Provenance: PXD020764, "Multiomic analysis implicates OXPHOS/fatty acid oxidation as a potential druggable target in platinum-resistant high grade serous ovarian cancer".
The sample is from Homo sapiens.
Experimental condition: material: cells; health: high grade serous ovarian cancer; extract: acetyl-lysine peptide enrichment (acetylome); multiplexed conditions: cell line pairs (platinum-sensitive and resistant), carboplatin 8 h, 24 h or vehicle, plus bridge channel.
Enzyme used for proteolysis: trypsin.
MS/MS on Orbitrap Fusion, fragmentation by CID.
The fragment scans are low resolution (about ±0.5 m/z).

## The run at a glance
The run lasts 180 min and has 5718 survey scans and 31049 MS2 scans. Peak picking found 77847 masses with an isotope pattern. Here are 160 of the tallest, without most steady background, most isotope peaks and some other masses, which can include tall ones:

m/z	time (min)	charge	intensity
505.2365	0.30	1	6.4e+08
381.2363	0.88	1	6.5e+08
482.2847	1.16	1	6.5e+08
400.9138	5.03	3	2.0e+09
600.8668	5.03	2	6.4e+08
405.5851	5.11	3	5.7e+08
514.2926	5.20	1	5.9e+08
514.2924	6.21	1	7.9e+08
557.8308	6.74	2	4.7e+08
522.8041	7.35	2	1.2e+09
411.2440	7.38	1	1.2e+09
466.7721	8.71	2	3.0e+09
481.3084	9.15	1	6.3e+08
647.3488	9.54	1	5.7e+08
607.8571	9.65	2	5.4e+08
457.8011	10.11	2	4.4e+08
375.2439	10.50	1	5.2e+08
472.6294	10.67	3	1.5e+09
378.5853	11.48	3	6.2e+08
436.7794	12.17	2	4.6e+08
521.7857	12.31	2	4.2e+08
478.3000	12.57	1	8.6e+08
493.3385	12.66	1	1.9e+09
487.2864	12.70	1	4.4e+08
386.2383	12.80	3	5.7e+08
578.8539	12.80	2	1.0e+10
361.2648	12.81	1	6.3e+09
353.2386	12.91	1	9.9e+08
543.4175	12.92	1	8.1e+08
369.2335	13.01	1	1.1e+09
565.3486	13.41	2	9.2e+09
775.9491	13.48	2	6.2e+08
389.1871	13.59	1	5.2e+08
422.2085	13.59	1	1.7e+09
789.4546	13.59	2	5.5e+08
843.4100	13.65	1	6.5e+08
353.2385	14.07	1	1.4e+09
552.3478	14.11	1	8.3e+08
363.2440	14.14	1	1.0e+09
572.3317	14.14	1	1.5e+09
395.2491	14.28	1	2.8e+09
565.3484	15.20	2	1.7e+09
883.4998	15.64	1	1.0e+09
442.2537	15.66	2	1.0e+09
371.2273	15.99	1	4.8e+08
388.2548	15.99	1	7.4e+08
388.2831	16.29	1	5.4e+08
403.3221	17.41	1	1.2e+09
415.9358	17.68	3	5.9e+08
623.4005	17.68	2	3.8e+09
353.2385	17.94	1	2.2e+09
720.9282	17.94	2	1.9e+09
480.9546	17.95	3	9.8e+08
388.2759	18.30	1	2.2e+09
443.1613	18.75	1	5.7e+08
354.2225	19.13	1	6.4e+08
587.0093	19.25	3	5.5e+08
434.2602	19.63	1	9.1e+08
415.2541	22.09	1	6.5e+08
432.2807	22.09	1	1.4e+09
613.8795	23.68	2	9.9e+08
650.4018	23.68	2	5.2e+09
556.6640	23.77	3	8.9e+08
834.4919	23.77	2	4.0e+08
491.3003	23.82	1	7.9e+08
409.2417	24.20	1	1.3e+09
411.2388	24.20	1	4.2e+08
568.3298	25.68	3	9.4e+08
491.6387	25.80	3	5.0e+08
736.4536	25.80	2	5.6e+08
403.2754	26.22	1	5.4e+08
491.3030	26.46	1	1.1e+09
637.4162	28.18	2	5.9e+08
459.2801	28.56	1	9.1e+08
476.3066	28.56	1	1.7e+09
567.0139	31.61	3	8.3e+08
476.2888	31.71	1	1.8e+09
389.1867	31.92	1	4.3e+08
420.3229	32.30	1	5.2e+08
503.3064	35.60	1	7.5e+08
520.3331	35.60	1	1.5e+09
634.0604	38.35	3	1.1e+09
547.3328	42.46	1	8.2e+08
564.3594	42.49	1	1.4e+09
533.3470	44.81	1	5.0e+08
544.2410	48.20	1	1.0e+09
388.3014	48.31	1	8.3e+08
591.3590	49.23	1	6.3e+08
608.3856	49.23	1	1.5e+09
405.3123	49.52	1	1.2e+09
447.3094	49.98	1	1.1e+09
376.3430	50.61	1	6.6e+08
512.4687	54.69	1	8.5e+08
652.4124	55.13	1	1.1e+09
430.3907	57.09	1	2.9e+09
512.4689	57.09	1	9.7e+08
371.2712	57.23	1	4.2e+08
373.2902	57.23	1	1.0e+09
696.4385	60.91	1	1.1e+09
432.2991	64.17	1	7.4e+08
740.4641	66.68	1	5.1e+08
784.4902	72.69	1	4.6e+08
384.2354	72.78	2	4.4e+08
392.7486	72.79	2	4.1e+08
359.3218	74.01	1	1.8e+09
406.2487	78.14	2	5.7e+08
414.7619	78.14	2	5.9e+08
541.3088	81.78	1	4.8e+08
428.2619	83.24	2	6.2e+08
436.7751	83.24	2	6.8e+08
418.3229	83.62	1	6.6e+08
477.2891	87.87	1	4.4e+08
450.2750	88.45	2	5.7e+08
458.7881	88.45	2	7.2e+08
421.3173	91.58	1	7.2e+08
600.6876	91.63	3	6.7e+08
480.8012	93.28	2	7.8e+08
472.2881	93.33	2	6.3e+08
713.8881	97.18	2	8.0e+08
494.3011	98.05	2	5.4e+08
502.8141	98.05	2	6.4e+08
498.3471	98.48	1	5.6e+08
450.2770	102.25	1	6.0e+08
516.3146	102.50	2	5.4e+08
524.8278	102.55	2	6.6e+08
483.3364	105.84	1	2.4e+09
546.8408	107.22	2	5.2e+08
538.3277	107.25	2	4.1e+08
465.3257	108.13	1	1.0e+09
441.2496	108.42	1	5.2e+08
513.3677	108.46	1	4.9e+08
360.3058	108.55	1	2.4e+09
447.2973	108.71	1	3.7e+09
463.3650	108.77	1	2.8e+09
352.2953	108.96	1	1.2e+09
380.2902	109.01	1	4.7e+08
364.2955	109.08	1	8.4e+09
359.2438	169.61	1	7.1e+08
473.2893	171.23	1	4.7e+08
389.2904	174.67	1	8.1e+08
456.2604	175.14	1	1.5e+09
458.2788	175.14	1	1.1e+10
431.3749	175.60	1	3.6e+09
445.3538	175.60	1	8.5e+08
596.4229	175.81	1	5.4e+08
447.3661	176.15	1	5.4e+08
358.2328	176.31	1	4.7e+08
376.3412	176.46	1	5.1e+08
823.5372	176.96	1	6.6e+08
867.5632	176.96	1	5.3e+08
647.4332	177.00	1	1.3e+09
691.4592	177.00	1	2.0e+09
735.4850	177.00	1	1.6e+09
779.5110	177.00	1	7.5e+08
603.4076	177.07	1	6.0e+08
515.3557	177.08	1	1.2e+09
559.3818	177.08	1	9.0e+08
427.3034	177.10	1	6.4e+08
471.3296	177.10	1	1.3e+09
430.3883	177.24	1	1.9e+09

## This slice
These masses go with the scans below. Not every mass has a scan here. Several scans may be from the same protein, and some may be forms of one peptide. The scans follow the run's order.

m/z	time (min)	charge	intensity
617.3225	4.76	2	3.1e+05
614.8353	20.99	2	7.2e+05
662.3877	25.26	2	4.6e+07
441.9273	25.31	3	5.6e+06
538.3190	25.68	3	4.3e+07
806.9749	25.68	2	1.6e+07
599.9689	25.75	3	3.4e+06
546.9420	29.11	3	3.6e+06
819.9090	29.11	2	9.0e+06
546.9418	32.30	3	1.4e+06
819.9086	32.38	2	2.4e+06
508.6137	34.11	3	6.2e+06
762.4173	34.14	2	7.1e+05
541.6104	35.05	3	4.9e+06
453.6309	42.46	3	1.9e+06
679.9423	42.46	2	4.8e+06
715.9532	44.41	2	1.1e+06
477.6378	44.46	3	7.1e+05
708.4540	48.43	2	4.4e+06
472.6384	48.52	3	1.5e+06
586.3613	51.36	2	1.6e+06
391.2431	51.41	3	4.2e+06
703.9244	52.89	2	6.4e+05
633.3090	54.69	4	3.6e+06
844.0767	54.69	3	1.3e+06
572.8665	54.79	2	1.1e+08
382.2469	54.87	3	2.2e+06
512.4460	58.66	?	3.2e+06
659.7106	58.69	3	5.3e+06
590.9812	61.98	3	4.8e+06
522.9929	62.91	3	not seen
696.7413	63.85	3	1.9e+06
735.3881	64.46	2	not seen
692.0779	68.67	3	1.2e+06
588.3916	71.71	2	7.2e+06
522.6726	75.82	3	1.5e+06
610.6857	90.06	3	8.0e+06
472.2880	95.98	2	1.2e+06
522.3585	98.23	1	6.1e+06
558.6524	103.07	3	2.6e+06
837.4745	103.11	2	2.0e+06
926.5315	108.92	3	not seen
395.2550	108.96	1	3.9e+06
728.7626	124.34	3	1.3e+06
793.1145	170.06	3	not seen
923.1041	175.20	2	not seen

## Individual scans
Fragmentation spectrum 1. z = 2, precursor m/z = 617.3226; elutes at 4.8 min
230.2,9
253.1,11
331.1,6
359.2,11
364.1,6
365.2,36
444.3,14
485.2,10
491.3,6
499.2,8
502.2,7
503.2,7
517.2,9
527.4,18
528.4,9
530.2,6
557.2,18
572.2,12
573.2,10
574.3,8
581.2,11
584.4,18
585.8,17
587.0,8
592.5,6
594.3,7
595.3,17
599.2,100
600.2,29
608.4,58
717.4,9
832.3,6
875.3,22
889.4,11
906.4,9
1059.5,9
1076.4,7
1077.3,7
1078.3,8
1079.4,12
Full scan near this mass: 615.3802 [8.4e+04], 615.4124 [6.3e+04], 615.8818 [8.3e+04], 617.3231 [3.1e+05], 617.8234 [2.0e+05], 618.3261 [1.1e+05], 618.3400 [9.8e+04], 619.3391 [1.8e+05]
Possible sequences:
1. (tmt)-EGTGGSNGK(ac)R	very high
Source protein: ATP-dependent RNA helicase DDX42 (DDX42, Q86XP3)
What each peak is:
  717.4 y7
  875.3 y9
  359.2 b1
  517.2 b3
  574.3 b4
  832.3 b7
  889.4 b8
  1059.5 b9
  530.2 b9²⁺
  557.2 b4-NH3
  499.2 b3-H2O or y4-NH3
  608.4 p-H2O²⁺

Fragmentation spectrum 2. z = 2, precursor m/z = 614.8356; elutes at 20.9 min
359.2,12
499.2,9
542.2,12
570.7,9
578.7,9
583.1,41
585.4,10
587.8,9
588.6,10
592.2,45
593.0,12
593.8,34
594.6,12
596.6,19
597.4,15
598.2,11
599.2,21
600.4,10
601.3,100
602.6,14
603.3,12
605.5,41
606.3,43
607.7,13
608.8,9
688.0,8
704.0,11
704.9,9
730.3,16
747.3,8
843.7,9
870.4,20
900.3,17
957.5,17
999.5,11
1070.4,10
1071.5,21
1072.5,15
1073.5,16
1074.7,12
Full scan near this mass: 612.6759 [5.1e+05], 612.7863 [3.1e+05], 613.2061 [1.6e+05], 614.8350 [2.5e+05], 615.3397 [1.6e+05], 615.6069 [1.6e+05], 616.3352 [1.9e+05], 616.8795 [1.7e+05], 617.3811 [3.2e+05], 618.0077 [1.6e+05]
Possible sequences:
1. (tmt)-EGWQK(ac)GPR	very high
Source protein: DAZ-associated protein 1 (DAZAP1, Q96EP5)
What each peak is:
  499.2 y4
  870.4 y7
  359.2 b1
  730.3 b4
  900.3 b5
  957.5 b6
  605.5 p-H2O²⁺

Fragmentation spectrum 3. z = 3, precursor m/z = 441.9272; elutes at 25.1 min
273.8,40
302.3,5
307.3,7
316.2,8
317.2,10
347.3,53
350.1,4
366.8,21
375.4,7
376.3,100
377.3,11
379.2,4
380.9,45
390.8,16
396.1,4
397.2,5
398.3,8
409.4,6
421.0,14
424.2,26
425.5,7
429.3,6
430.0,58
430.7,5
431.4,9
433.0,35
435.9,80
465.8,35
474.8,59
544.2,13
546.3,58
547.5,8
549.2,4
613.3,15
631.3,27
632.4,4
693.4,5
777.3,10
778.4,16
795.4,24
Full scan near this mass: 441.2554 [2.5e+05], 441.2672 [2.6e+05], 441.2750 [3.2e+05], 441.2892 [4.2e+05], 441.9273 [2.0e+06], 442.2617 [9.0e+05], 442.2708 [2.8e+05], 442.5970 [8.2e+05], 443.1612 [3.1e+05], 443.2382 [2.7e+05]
Possible sequences:
1. (tmt)-GQESFK(ac)K(tmt)	very high
Source protein: Nucleophosmin (NPM1, P06748)
What each peak is:
  376.3 y1
  546.3 y2
  273.8 y2²⁺
  693.4 y3
  347.3 y3²⁺
  390.8 y4²⁺
  544.2 b3
  631.3 b4
  316.2 b4²⁺
  778.4 b5
  474.8 b6²⁺
  397.2 b2-H2O
  398.3 b2-NH3
  613.3 b4-H2O
  307.3 b4-H2O²⁺
  380.9 b5-H2O²⁺
  465.8 b6-H2O²⁺
  435.9 p-H2O³⁺
  377.3 y1 isotope
  632.4 b4 isotope

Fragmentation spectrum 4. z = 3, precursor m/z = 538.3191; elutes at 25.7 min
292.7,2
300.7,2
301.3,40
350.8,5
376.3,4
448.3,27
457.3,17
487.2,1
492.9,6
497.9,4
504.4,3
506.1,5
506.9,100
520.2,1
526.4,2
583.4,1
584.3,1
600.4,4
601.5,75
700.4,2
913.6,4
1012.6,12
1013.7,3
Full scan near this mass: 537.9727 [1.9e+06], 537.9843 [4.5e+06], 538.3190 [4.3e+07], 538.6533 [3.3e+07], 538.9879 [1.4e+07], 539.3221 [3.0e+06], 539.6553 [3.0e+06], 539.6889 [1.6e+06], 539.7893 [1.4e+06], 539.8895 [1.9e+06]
Possible sequences:
1. (tmt)-SAPGGGSK(ac)VPQK(tmt)	high
Source protein: Nucleophosmin (NPM1, P06748)
What each peak is:
  376.3 y1
  504.4 y2
  601.5 y3
  301.3 y3²⁺
  700.4 y4
  350.8 y4²⁺
  913.6 b8
  1012.6 b9
  506.9 b9²⁺
  583.4 y3-H2O
  448.3 b8-H2O²⁺
  497.9 b9-H2O²⁺
  457.3 a3 or b8²⁺
  1013.7 b9 isotope

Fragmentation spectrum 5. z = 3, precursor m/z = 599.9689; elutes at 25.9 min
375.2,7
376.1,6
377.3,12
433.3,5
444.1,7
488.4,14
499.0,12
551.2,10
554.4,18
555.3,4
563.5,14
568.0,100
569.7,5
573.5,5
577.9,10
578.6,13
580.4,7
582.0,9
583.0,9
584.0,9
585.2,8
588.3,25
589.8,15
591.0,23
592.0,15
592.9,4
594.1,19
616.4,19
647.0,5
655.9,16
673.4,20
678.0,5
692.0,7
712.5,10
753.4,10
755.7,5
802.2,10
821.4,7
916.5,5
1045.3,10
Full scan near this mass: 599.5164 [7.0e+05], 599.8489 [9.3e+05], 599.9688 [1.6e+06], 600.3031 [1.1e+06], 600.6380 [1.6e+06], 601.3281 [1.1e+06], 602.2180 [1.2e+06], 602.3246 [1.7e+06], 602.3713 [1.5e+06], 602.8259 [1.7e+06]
Possible sequences:
1. (tmt)-VDNDENEHQLSLR	very high
Source protein: Nucleophosmin (NPM1, P06748)
What each peak is:
  375.2 y3
  488.4 y4
  616.4 y5
  753.4 y6
  377.3 y6²⁺
  499.0 y8²⁺
  563.5 y9²⁺
  678.0 y11²⁺
  444.1 b2
  673.4 b4
  802.2 b5
  916.5 b6
  1045.3 b7
  655.9 b9²⁺
  712.5 b10²⁺
  554.4 y9-H2O²⁺
  583.0 b8-H2O²⁺
  647.0 b9-H2O²⁺
  594.1 p-H2O³⁺

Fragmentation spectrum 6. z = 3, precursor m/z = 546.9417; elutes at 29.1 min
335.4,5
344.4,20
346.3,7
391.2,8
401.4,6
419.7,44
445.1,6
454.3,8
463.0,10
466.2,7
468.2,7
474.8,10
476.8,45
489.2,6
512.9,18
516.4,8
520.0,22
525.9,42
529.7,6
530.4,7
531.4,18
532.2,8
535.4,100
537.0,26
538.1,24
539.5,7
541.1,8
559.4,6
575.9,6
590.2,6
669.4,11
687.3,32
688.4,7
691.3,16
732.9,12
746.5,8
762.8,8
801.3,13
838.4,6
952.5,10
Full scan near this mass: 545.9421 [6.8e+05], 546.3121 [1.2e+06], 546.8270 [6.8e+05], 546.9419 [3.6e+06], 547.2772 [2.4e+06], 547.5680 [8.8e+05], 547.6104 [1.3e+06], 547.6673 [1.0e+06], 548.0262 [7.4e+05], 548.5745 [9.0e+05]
Possible sequences:
1. (tmt)-SGK(ac)FM(ox)NPTDQAR	very high
Source protein: WW domain-binding protein 11 (WBP11, Q9Y2W2)
What each peak is:
  489.2 y4
  590.2 y5
  687.3 y6
  344.4 y6²⁺
  801.3 y7
  401.4 y7²⁺
  474.8 y8²⁺
  691.3 b4
  838.4 b5
  419.7 b5²⁺
  952.5 b6
  476.8 b6²⁺
  575.9 b8²⁺
  732.9 b11²⁺
  541.1 p-H2O³⁺
  688.4 y6 isotope

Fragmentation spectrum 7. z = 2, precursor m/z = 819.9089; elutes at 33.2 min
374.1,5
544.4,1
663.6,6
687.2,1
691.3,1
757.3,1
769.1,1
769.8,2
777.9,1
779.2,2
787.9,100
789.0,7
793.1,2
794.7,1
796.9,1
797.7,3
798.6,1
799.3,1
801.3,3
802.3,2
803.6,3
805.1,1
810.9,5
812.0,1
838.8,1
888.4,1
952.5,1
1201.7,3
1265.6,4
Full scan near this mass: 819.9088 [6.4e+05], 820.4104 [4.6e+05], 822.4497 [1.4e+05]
The same neutral mass as scan 6, in a different charge state, but 4 min later. The peaks in common include scan 6's b4, b6 and y7.
Possible sequences:
1. (tmt)-SGK(ac)FM(ox)NPTDQAR	high
Source protein: WW domain-binding protein 11 (WBP11, Q9Y2W2)
What each peak is:
  801.3 y7
  691.3 b4
  952.5 b6
  663.6 a4
  810.9 p-H2O²⁺

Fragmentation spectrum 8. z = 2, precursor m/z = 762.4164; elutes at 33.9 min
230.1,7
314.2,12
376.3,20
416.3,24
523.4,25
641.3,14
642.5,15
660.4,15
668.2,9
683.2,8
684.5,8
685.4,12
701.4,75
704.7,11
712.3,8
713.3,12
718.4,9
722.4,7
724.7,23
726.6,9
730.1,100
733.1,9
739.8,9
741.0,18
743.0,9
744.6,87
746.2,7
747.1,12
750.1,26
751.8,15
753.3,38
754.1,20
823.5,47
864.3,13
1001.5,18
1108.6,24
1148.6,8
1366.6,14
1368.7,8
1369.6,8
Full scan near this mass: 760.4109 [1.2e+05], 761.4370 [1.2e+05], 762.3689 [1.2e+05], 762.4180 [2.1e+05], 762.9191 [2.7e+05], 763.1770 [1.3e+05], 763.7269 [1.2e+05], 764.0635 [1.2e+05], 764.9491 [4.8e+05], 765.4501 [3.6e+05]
Possible sequences:
1. (tmt)-ADK(ac)DYHFK(tmt)	very high
Source protein: Nucleophosmin (NPM1, P06748)
What each peak is:
  376.3 y1
  523.4 y2
  660.4 y3
  823.5 y4
  1108.6 y6
  416.3 b2
  701.4 b4
  1001.5 b6
  1148.6 b7
  642.5 y3-H2O
  683.2 b4-H2O
  684.5 b4-NH3
  753.3 p-H2O²⁺

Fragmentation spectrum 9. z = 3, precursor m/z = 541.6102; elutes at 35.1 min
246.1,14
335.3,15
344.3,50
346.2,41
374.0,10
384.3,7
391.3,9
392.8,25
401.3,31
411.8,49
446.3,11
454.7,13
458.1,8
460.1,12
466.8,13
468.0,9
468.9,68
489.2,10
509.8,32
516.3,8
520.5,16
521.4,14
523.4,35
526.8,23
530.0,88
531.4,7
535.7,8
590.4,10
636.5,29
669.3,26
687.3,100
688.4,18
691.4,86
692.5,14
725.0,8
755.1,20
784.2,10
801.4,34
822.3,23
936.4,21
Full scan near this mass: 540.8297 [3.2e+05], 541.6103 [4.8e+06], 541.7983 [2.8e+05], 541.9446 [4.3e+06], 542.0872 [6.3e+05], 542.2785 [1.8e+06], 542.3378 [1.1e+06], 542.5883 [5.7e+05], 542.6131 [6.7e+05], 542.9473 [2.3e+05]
Compared with scan 7, the neutral mass is about 15.99 Da lighter. Shared peaks include scan 7's b4 and y7. Shifted by that mass: scan 7's b6 to 936.4.
Possible sequences:
1. (tmt)-SGK(ac)FMNPTDQAR	very high
Source protein: WW domain-binding protein 11 (WBP11, Q9Y2W2)
What each peak is:
  246.1 y2
  489.2 y4
  590.4 y5
  687.3 y6
  344.3 y6²⁺
  801.4 y7
  401.3 y7²⁺
  466.8 y8²⁺
  691.4 b4
  822.3 b5
  411.8 b5²⁺
  936.4 b6
  468.9 b6²⁺
  725.0 b11²⁺
  669.3 y6-H2O
  335.3 y6-H2O²⁺
  531.4 y9-H2O²⁺
  346.2 a2
  516.3 a3
  535.7 p-H2O³⁺
  688.4 y6 isotope
  692.5 b4 isotope

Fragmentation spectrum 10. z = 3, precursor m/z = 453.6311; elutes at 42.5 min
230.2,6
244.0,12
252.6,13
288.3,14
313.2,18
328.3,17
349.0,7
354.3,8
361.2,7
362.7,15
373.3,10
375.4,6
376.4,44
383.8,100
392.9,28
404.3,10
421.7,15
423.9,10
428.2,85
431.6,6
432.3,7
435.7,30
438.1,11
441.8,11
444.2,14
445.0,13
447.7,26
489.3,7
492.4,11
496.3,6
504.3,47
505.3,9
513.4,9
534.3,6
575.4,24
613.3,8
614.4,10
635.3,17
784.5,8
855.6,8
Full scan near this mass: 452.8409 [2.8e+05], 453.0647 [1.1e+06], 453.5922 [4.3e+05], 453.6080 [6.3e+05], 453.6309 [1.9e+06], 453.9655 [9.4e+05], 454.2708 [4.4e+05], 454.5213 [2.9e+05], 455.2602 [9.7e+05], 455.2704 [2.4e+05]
Possible sequences:
1. (tmt)-LTVLQAQK(tmt)	very high
Source protein: Centrosomal protein of 89 kDa (CEP89, Q96ST8)
What each peak is:
  376.4 y1
  504.3 y2
  575.4 y3
  288.3 y3²⁺
  444.2 b2
  784.5 b5
  392.9 b5²⁺
  855.6 b6
  428.2 b6²⁺
  492.4 b7²⁺
  383.8 b5-H2O²⁺
  447.7 p-H2O³⁺
  505.3 y2 isotope

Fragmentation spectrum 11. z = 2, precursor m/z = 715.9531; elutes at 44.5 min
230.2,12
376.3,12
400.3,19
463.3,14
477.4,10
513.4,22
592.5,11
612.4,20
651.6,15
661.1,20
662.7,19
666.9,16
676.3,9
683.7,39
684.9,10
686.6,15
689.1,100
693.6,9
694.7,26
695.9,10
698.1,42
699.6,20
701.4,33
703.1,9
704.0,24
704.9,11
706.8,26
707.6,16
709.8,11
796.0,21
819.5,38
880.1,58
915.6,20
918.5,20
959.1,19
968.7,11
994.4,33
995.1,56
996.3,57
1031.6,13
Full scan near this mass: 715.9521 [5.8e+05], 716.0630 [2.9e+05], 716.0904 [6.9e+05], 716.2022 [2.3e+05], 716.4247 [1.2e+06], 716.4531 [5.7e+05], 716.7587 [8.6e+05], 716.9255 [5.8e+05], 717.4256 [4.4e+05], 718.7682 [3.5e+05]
Possible sequences:
1. (tmt)-AVIVGK(ac)ESK(tmt)	very high
Source protein: Cyclin-dependent kinase 13 (CDK13, Q14004)
What each peak is:
  376.3 y1
  463.3 y2
  819.5 y5
  918.5 y6
  1031.6 y7
  400.3 b2
  513.4 b3
  612.4 b4
  968.7 b7
  706.8 p-H2O²⁺

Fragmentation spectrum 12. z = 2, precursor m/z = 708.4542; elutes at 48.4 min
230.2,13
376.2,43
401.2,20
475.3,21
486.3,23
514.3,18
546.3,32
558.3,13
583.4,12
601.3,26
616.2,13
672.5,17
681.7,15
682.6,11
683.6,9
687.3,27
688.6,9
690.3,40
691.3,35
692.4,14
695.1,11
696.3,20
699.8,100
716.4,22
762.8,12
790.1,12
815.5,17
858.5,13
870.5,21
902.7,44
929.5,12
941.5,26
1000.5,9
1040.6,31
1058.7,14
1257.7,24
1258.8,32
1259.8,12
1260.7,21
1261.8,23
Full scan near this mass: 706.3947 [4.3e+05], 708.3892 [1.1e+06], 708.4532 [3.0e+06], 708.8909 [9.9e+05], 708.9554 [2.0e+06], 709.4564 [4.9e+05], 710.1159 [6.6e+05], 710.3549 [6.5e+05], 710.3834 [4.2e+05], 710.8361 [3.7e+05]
Possible sequences:
1. (tmt)-GNISVK(ac)AVK(tmt)	very high
Source protein: Cyclin-dependent kinase 13 (CDK13, Q14004)
What each peak is:
  376.2 y1
  475.3 y2
  546.3 y3
  716.4 y4
  815.5 y5
  902.7 y6
  401.2 b2
  514.3 b3
  601.3 b4
  870.5 b6
  941.5 b7
  1040.6 b8
  486.3 a3
  699.8 p-H2O²⁺

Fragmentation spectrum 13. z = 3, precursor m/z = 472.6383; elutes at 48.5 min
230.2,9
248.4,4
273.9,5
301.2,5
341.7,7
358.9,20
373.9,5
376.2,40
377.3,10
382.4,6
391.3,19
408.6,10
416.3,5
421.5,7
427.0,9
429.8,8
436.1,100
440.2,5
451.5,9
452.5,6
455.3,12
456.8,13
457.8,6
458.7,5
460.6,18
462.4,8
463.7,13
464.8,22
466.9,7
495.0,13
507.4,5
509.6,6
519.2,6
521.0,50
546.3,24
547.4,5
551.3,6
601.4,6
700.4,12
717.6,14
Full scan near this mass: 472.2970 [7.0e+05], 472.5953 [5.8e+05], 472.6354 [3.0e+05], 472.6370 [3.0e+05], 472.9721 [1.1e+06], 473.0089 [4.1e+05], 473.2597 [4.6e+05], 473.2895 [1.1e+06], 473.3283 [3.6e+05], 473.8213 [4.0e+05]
Same neutral mass as scan 12, in a different charge state and at about the same time. Shared peaks include that scan's b4, y1 and y3.
Possible sequences:
1. (tmt)-GNISVK(ac)AVK(tmt)	high
Source protein: Cyclin-dependent kinase 13 (CDK13, Q14004)
What each peak is:
  376.2 y1
  546.3 y3
  273.9 y3²⁺
  358.9 y4²⁺
  408.6 y5²⁺
  601.4 b4
  301.2 b4²⁺
  700.4 b5
  436.1 b6²⁺
  521.0 b8²⁺
  427.0 b6-H2O²⁺
  462.4 b7-H2O²⁺
  377.3 y1 isotope
  547.4 y3 isotope

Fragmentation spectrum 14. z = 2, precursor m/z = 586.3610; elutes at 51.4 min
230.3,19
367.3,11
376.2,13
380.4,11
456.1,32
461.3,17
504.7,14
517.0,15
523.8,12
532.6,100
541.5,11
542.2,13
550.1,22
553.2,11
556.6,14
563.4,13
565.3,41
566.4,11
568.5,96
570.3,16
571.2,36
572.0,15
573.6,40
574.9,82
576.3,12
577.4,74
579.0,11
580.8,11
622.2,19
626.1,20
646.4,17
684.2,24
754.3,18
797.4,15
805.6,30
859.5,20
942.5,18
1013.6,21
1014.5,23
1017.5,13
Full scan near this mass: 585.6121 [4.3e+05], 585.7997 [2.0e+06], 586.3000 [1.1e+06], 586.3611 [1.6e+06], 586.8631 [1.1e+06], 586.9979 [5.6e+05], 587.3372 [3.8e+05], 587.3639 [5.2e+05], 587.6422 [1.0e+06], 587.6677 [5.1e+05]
Possible sequences:
1. (tmt)-HGFLILSR	very high
Source protein: Cleavage and polyadenylation specificity factor subunit 1 (CPSF1, Q10570)
What each peak is:
  805.6 y7
  367.3 b1
  571.2 b3
  684.2 b4
  797.4 b5
  456.1 b6²⁺
  553.2 b3-H2O
  577.4 p-H2O²⁺

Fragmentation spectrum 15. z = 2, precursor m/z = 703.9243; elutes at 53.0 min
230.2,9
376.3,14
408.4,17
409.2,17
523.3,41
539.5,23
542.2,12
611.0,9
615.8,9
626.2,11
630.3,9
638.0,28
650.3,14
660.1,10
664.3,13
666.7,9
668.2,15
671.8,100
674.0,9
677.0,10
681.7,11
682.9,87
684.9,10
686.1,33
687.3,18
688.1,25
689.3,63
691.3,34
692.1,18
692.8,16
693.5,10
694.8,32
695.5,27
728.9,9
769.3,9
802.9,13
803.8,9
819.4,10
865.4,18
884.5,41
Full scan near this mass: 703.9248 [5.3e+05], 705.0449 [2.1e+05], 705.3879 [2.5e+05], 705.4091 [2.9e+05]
Possible sequences:
1. (tmt)-AAGIGK(ac)DFK(tmt)	very high
Source protein: Serine/threonine-protein kinase PRP4 homolog (PRP4K, Q13523)
What each peak is:
  376.3 y1
  523.3 y2
  865.4 y5
  542.2 b4
  769.3 b6
  884.5 b7
  694.8 p-H2O²⁺

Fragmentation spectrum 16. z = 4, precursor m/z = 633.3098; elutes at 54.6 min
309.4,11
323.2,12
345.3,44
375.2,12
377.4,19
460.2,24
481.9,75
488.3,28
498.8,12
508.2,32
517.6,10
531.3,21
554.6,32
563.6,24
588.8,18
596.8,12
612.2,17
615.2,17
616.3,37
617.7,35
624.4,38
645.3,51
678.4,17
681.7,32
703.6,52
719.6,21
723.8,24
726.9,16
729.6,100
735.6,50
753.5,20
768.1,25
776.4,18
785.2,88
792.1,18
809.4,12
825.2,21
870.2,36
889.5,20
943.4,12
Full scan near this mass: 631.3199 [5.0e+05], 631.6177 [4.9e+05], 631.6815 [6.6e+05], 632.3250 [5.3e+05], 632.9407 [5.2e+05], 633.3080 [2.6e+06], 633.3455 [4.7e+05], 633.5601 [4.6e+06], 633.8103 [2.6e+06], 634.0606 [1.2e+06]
Compared with scan 5, this peptide measures about 732.33 Da heavier. The peaks in common include scan 5's y3, y4, y5, y6, y6²⁺, y8²⁺ and y9²⁺.
Possible sequences:
1. (tmt)-DYHFK(ac)VDNDENEHQLSLR	very high
Source protein: Nucleophosmin (NPM1, P06748)
What each peak is:
  375.2 y3
  488.3 y4
  616.3 y5
  753.5 y6
  377.4 y6²⁺
  498.8 y8²⁺
  563.6 y9²⁺
  735.6 y12²⁺
  785.2 y13²⁺
  870.2 y14²⁺
  943.4 y15²⁺
  729.6 y17³⁺
  345.3 b1
  508.2 b2
  645.3 b3
  323.2 b3²⁺
  481.9 b5²⁺
  531.3 b6²⁺
  588.8 b7²⁺
  703.6 b9²⁺
  768.1 b10²⁺
  825.2 b11²⁺
  889.5 b12²⁺
  681.7 b14³⁺
  719.6 b15³⁺

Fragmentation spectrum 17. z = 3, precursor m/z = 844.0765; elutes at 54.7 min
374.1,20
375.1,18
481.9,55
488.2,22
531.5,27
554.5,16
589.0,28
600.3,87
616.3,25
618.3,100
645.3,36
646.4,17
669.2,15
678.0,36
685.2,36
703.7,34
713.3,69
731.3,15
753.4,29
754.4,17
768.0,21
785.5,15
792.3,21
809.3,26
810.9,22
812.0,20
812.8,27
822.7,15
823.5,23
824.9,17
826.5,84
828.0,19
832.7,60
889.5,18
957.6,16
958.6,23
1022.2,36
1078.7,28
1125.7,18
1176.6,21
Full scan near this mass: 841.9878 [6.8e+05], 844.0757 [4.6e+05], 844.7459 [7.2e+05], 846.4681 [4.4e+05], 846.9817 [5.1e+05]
Same neutral mass as scan 16, in a different charge state and at about the same time. Shared peaks include scan 16's b7²⁺, b9²⁺, b10²⁺, b11²⁺, b12²⁺, y4, y5 and y6.
Possible sequences:
1. (tmt)-DYHFK(ac)VDNDENEHQLSLR	very high
Source protein: Nucleophosmin (NPM1, P06748)
What each peak is:
  488.2 y4
  616.3 y5
  753.4 y6
  678.0 y11²⁺
  645.3 b3
  792.3 b4
  481.9 b5²⁺
  531.5 b6²⁺
  1176.6 b7
  589.0 b7²⁺
  703.7 b9²⁺
  768.0 b10²⁺
  824.9 b11²⁺
  889.5 b12²⁺
  1022.2 b14²⁺
  1078.7 b15²⁺
  554.5 y9-H2O²⁺
  646.4 b3 isotope
  754.4 y6 isotope

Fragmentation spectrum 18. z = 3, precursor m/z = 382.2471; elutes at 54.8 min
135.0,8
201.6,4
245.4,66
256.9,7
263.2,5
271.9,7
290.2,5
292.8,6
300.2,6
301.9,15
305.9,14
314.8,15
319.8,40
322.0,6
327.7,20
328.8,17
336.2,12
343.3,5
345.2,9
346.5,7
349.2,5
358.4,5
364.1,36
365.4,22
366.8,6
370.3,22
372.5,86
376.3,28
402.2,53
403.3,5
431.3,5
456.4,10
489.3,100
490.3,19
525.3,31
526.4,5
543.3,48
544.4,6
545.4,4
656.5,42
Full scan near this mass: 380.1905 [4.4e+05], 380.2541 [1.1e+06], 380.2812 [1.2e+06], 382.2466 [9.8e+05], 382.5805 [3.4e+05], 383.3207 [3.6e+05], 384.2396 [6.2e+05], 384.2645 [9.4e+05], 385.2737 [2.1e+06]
Possible sequences:
1. (tmt)-LLSISGK(ac)R	very high
Source protein: Nucleophosmin (NPM1, P06748)
What each peak is:
  345.2 y2
  402.2 y3
  489.3 y4
  245.4 y4²⁺
  301.9 y5²⁺
  343.3 b1
  456.4 b2
  543.3 b3
  656.5 b4
  372.5 b5²⁺
  292.8 y5-H2O²⁺
  336.2 y6-H2O²⁺
  319.8 b4-H2O²⁺
  376.3 p-H2O³⁺
  403.3 y3 isotope
  490.3 y4 isotope
  544.4 b3 isotope

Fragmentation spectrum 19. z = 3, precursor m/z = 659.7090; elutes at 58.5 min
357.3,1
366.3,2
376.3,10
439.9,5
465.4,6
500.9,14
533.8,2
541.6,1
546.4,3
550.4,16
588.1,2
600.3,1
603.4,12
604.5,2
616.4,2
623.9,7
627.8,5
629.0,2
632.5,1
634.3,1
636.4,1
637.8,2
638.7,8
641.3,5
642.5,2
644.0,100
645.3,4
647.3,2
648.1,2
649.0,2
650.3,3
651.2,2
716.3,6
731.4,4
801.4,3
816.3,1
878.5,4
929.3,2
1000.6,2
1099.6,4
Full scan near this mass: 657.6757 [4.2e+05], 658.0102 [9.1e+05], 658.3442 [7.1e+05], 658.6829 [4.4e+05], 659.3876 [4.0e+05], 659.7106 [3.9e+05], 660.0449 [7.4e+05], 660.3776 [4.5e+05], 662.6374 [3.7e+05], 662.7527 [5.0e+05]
Possible sequences:
1. (tmt)-EQQSNIAVFQGK(ac)K(tmt)	very high
Source protein: Serum response factor-binding protein 1 (SRFBP1, Q8NEF9)
What each peak is:
  376.3 y1
  546.4 y2
  603.4 y3
  731.4 y4
  878.5 y5
  439.9 y5²⁺
  638.7 y9²⁺
  465.4 b6²⁺
  1000.6 b7
  500.9 b7²⁺
  1099.6 b8
  550.4 b8²⁺
  623.9 b9²⁺
  716.3 b11²⁺
  604.5 y3 isotope

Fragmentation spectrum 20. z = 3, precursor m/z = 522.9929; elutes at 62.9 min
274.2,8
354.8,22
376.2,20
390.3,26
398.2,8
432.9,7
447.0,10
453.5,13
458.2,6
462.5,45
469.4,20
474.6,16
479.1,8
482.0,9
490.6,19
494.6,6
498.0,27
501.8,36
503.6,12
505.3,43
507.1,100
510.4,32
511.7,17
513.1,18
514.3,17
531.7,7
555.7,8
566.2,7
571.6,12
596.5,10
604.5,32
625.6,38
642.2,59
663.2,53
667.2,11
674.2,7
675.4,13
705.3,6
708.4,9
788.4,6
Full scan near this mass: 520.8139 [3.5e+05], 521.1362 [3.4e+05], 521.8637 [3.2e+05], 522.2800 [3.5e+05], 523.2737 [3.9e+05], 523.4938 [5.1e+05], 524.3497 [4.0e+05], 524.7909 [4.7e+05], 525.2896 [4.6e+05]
Possible sequences:
1. (tmt)-EVLHALK(ac)EK(tmt)	very high
Source protein: m-AAA protease-interacting protein 1, mitochondrial (MAIP1, Q8WWC4)
What each peak is:
  376.2 y1
  505.3 y2
  675.4 y3
  788.4 y4
  555.7 y7²⁺
  458.2 b2
  708.4 b4
  354.8 b4²⁺
  390.3 b5²⁺
  447.0 b6²⁺
  531.7 b7²⁺
  596.5 b8²⁺

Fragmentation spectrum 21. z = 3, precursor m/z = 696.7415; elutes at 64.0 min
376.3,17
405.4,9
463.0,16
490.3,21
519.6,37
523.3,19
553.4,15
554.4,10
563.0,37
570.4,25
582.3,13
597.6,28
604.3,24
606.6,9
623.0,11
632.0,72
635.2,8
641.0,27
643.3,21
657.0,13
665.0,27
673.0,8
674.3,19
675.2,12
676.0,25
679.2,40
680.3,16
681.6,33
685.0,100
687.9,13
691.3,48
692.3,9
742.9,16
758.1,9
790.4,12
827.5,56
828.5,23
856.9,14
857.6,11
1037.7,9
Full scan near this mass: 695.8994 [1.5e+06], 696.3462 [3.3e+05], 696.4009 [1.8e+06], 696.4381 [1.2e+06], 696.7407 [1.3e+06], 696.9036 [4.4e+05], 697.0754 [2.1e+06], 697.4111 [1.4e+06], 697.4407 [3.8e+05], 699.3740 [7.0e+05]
Possible sequences:
1. (tmt)-QLVSK(ac)PLSSSVSNNK(tmt)	very high
Source protein: YTH domain-containing protein 1 (YTHDC1, Q96MU7)
What each peak is:
  376.3 y1
  490.3 y2
  604.3 y3
  691.3 y4
  790.4 y5
  570.4 b3
  827.5 b5
  463.0 b6²⁺
  1037.7 b7
  519.6 b7²⁺
  563.0 b8²⁺
  606.6 b9²⁺
  742.9 b12²⁺
  856.9 b14²⁺
  674.3 y4-NH3
  597.6 b9-H2O²⁺
  641.0 b10-H2O²⁺
  692.3 y4 isotope
  828.5 b5 isotope

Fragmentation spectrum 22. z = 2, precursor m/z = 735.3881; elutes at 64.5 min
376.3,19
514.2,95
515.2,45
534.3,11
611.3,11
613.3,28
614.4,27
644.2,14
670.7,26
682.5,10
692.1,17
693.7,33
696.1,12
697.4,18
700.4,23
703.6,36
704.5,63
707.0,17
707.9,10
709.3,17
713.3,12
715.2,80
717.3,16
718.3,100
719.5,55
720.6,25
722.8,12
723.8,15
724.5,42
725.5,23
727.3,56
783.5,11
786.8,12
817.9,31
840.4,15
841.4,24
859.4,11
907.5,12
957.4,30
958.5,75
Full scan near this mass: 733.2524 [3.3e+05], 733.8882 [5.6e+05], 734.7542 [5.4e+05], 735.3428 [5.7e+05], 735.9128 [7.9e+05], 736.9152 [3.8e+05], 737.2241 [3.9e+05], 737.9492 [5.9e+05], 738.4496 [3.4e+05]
Possible sequences: no peptide assigned

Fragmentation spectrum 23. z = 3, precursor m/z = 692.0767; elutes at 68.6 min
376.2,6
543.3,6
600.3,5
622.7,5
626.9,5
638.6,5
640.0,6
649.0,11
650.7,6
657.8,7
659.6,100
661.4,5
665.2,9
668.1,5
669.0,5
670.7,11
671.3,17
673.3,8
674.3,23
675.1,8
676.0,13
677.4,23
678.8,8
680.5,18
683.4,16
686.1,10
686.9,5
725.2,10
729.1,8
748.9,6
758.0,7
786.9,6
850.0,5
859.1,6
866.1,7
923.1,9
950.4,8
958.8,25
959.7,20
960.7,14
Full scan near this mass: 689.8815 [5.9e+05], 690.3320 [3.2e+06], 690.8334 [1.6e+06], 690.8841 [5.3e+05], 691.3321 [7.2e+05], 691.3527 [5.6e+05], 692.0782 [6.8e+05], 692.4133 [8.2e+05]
Possible sequences:
1. (tmt)-NGTGGLFQGK(ac)TPLRK(tmt)	high
Source protein: Targeting protein for Xklp2 (TPX2, Q9ULW0)
What each peak is:
  376.2 y1
  786.9 y12²⁺
  866.1 y14²⁺
  850.0 b14²⁺
  686.1 p-H2O³⁺

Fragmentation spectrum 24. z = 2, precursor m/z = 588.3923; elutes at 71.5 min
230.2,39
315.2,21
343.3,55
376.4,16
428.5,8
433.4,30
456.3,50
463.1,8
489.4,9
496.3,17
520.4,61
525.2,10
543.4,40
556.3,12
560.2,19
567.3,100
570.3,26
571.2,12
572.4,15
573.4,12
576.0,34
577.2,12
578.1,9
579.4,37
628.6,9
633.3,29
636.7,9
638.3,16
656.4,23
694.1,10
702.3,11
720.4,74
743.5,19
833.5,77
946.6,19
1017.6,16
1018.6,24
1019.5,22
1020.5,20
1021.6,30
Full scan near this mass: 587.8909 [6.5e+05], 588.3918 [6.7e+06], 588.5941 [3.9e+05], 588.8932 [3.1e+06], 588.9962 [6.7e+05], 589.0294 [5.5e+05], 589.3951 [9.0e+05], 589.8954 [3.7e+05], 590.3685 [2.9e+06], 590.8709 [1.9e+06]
Possible sequences:
1. (tmt)-LLSISGK(tmt)	low
2. (tmt)-LLSLSGK(tmt)	low
These differ only by I and L, which have the same mass.
Source protein: Nucleophosmin (NPM1, P06748) (or a close relative)
What each peak is, assuming the first:
  376.4 y1
  433.4 y2
  520.4 y3
  633.3 y4
  720.4 y5
  833.5 y6
  343.3 b1
  456.3 b2
  543.4 b3
  656.4 b4
  743.5 b5
  638.3 b4-H2O
  315.2 a1
  428.5 a2
  579.4 p-H2O²⁺

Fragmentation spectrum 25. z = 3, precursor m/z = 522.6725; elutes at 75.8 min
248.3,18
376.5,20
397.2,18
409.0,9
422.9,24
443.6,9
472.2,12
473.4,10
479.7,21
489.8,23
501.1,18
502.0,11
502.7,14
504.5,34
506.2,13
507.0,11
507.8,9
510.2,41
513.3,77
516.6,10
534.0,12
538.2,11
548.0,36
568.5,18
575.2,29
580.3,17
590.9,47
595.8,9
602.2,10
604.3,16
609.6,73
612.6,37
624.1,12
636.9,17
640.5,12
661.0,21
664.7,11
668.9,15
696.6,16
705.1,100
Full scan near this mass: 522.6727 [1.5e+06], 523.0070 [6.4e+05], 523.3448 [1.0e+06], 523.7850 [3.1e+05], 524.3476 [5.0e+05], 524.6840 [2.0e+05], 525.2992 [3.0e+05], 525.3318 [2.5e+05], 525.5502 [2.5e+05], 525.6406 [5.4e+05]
Possible sequences:
1. (tmt)-K(tmt)WALHILAR	very high
Source protein: Importin-7 (IPO7, O95373)
What each peak is:
  472.2 y4
  609.6 y5
  397.2 y7²⁺
  422.9 b3²⁺
  548.0 b5²⁺
  604.3 b6²⁺
  661.0 b7²⁺
  696.6 b8²⁺

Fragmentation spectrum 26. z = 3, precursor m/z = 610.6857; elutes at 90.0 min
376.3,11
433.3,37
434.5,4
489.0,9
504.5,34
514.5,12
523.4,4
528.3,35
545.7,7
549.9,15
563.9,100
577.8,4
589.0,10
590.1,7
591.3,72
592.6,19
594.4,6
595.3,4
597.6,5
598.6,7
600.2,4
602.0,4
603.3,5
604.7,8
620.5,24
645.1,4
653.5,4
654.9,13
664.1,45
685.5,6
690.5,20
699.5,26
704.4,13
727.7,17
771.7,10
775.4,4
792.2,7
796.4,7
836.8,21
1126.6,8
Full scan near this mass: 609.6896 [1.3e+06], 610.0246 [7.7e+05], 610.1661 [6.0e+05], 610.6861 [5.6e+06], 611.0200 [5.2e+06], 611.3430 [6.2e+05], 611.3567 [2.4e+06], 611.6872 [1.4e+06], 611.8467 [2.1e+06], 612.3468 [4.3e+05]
Possible sequences:
1. (tmt)-RGFGFGGFAISAGK(tmt)	very high
Source protein: ATP-dependent RNA helicase DDX42 (DDX42, Q86XP3)
What each peak is:
  376.3 y1
  433.3 y2
  504.5 y3
  591.3 y4
  704.4 y5
  775.4 y6
  528.3 b8²⁺
  1126.6 b9
  563.9 b9²⁺
  620.5 b10²⁺
  664.1 b11²⁺
  699.5 b12²⁺
  727.7 b13²⁺
  685.5 y12-H2O²⁺
  654.9 b11-H2O²⁺
  690.5 b12-H2O²⁺
  604.7 p-H2O³⁺

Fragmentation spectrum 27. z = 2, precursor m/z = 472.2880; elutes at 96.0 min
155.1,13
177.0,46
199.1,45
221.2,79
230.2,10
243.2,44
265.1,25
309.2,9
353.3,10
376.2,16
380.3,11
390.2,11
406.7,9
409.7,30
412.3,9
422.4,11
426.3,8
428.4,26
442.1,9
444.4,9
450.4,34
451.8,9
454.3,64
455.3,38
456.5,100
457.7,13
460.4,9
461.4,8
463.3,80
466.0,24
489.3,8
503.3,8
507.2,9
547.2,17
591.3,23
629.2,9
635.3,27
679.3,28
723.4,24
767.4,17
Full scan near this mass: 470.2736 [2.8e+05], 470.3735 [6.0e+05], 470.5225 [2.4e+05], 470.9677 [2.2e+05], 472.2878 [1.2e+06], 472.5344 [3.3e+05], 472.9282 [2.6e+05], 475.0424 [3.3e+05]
Possible sequences: no peptide assigned

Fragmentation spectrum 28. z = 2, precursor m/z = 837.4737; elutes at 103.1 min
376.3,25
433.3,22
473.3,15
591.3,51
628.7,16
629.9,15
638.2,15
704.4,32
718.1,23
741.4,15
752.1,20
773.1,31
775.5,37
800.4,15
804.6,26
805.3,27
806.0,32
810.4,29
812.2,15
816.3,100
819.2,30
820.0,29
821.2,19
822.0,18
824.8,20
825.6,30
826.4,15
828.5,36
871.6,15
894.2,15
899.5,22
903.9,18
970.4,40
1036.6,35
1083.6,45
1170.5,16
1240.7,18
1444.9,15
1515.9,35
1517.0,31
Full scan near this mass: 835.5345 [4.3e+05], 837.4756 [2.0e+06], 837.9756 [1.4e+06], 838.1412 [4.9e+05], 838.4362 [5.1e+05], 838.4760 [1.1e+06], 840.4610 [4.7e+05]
Relative to scan 26, this peptide measures about 156.10 Da lighter. Shared peaks include that scan's y1, y2, y4, y5 and y6. Moved by the same mass: scan 26's b9 to 970.4 (b8 here).
Possible sequences:
1. (tmt)-GFGFGGFAISAGK(tmt)	very high
Source protein: ATP-dependent RNA helicase DDX42 (DDX42, Q86XP3)
What each peak is:
  376.3 y1
  433.3 y2
  591.3 y4
  704.4 y5
  775.5 y6
  1036.6 y9
  1240.7 y11
  638.2 b4
  899.5 b7
  970.4 b8
  1083.6 b9
  1170.5 b10
  473.3 b3-H2O
  828.5 p-H2O²⁺

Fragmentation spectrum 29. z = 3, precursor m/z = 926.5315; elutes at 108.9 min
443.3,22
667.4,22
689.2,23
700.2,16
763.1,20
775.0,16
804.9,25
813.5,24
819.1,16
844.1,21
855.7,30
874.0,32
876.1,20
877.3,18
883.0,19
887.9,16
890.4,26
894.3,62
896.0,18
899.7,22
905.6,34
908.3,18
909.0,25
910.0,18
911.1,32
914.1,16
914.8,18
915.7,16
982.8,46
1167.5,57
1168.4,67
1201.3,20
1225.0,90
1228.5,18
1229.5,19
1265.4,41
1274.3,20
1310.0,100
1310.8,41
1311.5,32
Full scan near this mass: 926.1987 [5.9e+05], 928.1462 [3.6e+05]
Possible sequences: no reliable match

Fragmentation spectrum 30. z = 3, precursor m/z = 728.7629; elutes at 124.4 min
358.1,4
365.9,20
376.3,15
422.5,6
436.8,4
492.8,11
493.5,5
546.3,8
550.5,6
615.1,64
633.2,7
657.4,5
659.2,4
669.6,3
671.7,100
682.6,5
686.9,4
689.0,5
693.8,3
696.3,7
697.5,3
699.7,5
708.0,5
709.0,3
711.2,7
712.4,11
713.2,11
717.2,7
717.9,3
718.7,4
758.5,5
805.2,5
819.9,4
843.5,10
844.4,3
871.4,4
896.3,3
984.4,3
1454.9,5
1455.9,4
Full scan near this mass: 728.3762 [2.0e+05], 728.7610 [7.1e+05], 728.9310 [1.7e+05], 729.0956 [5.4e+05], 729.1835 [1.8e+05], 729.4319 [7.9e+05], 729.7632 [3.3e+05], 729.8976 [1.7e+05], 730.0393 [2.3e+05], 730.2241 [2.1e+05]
Possible sequences:
1. (tmt)-C(cam)ATPVIIDEILPSK(ac)K(tmt)	very high
Source protein: Targeting protein for Xklp2 (TPX2, Q9ULW0)
What each peak is:
  376.3 y1
  546.3 y2
  633.2 y3
  365.9 y4²⁺
  843.5 y5
  422.5 y5²⁺
  657.4 y9²⁺
  659.2 b4
  758.5 b5
  871.4 b6
  984.4 b7
  492.8 b7²⁺
  550.5 b8²⁺
  615.1 b9²⁺
  671.7 b10²⁺
  1454.9 b11
  819.9 b13²⁺
  358.1 y1-H2O
  712.4 y4-H2O
  844.4 y5 isotope
  1455.9 b11 isotope

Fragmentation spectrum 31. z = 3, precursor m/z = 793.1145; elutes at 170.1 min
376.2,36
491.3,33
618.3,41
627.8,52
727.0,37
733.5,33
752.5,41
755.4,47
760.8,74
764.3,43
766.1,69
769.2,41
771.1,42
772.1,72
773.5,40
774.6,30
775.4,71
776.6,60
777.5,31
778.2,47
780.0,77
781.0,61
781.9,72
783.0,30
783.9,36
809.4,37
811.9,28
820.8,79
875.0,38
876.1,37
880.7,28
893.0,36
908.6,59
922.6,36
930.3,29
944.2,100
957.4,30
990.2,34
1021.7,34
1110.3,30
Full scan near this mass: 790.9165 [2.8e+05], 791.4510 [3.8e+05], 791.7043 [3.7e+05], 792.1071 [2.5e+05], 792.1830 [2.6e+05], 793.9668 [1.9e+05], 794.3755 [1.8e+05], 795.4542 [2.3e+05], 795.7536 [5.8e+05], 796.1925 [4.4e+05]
Possible sequences:
1. (tmt)-FLTAFLVQISAHSDQNK(tmt)	very high
Source protein: Rho GTPase-activating protein 1 (ARHGAP1, Q07960)
What each peak is:
  376.2 y1
  618.3 y3
  733.5 y4
  957.4 y6
  809.4 b5
  922.6 b6
  1021.7 b7
  880.7 b14²⁺

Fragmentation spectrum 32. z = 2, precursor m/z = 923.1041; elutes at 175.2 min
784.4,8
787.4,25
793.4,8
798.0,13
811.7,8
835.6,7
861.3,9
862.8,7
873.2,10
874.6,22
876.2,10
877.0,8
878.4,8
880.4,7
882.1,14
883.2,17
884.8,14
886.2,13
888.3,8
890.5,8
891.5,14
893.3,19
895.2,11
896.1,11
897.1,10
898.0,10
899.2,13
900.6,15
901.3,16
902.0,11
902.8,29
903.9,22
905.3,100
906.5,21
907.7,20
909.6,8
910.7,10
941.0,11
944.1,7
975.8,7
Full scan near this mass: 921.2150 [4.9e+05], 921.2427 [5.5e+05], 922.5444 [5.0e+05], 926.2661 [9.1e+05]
Possible sequences:
1. (tmt)-SLVALALIFAIQK(tmt)	high
Source protein: Structural maintenance of chromosomes protein 3 (SMC3, Q9UQE7)
What each peak is:
  835.6 y5
  784.4 b6

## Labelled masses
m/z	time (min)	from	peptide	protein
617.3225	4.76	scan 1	(tmt)-EGTGGSNGK(ac)R	DDX42
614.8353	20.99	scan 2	(tmt)-EGWQK(ac)GPR	DAZAP1
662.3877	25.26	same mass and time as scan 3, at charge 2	(tmt)-GQESFK(ac)K(tmt)	NPM1
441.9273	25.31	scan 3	(tmt)-GQESFK(ac)K(tmt)	NPM1
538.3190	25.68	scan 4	(tmt)-SAPGGGSK(ac)VPQK(tmt)	NPM1
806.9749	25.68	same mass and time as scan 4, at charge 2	(tmt)-SAPGGGSK(ac)VPQK(tmt)	NPM1
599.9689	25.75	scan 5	(tmt)-VDNDENEHQLSLR	NPM1
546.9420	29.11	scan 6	(tmt)-SGK(ac)FM(ox)NPTDQAR	WBP11
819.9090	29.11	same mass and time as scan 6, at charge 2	(tmt)-SGK(ac)FM(ox)NPTDQAR	WBP11
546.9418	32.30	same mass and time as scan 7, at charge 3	(tmt)-SGK(ac)FM(ox)NPTDQAR	WBP11
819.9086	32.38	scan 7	(tmt)-SGK(ac)FM(ox)NPTDQAR	WBP11
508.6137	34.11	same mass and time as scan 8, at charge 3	(tmt)-ADK(ac)DYHFK(tmt)	NPM1
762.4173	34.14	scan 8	(tmt)-ADK(ac)DYHFK(tmt)	NPM1
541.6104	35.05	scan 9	(tmt)-SGK(ac)FMNPTDQAR	WBP11
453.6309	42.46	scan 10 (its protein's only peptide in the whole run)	(tmt)-LTVLQAQK(tmt)	CEP89 (rests on one peptide)
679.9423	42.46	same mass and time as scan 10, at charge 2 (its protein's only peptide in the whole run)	(tmt)-LTVLQAQK(tmt)	CEP89 (rests on one peptide)
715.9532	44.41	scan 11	(tmt)-AVIVGK(ac)ESK(tmt)	CDK13
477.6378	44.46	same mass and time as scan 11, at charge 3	(tmt)-AVIVGK(ac)ESK(tmt)	CDK13
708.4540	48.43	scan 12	(tmt)-GNISVK(ac)AVK(tmt)	CDK13
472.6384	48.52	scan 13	(tmt)-GNISVK(ac)AVK(tmt)	CDK13
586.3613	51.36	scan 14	(tmt)-HGFLILSR	CPSF1
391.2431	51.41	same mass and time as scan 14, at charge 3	(tmt)-HGFLILSR	CPSF1
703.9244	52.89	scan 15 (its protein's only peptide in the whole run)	(tmt)-AAGIGK(ac)DFK(tmt)	PRP4K (rests on one peptide)
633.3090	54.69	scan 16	(tmt)-DYHFK(ac)VDNDENEHQLSLR	NPM1
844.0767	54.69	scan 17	(tmt)-DYHFK(ac)VDNDENEHQLSLR	NPM1
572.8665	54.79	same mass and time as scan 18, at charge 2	(tmt)-LLSISGK(ac)R	NPM1
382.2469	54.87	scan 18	(tmt)-LLSISGK(ac)R	NPM1
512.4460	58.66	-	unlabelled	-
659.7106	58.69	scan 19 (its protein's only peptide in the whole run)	(tmt)-EQQSNIAVFQGK(ac)K(tmt)	SRFBP1 (rests on one peptide)
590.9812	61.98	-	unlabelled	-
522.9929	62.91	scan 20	(tmt)-EVLHALK(ac)EK(tmt)	MAIP1
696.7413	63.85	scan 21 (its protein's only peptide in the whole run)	(tmt)-QLVSK(ac)PLSSSVSNNK(tmt)	YTHDC1 (rests on one peptide)
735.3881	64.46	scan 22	unlabelled	-
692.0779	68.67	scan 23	(tmt)-NGTGGLFQGK(ac)TPLRK(tmt)	TPX2
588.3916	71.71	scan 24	(tmt)-LLSISGK(tmt) (I or L uncertain)	NPM1 (or a close relative)
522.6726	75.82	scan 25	(tmt)-K(tmt)WALHILAR	IPO7
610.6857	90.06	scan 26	(tmt)-RGFGFGGFAISAGK(tmt)	DDX42
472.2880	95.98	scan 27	unlabelled	-
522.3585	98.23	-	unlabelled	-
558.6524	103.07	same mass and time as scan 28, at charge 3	(tmt)-GFGFGGFAISAGK(tmt)	DDX42
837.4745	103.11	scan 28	(tmt)-GFGFGGFAISAGK(tmt)	DDX42
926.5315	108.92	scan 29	unlabelled	-
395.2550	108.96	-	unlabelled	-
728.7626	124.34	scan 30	(tmt)-C(cam)ATPVIIDEILPSK(ac)K(tmt)	TPX2
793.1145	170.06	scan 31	(tmt)-FLTAFLVQISAHSDQNK(tmt)	ARHGAP1
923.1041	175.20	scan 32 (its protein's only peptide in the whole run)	(tmt)-SLVALALIFAIQK(tmt)	SMC3 (rests on one peptide)

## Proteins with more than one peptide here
- Scans 1, 26 and 28: 3 peptides of ATP-dependent RNA helicase DDX42 (DDX42, Q86XP3). These scans cover residues 12-25 and 798-807 of its 938 residues.
- Scans 3, 4, 5, 8, 16, 17, 18 and 24: 7 peptides of Nucleophosmin (NPM1, P06748). These scans cover residues 25-45, 135-154 and 224-230 of its 294 residues. 1 of the peptides could also come from a close relative.
- Scans 11, 12 and 13: 2 peptides of Cyclin-dependent kinase 13 (CDK13, Q14004). These scans cover residues 561-569 and 627-635 of its 1512 residues.
- Scans 23 and 30: 2 peptides of Targeting protein for Xklp2 (TPX2, Q9ULW0). These scans cover residues 49-63 and 145-159 of its 747 residues.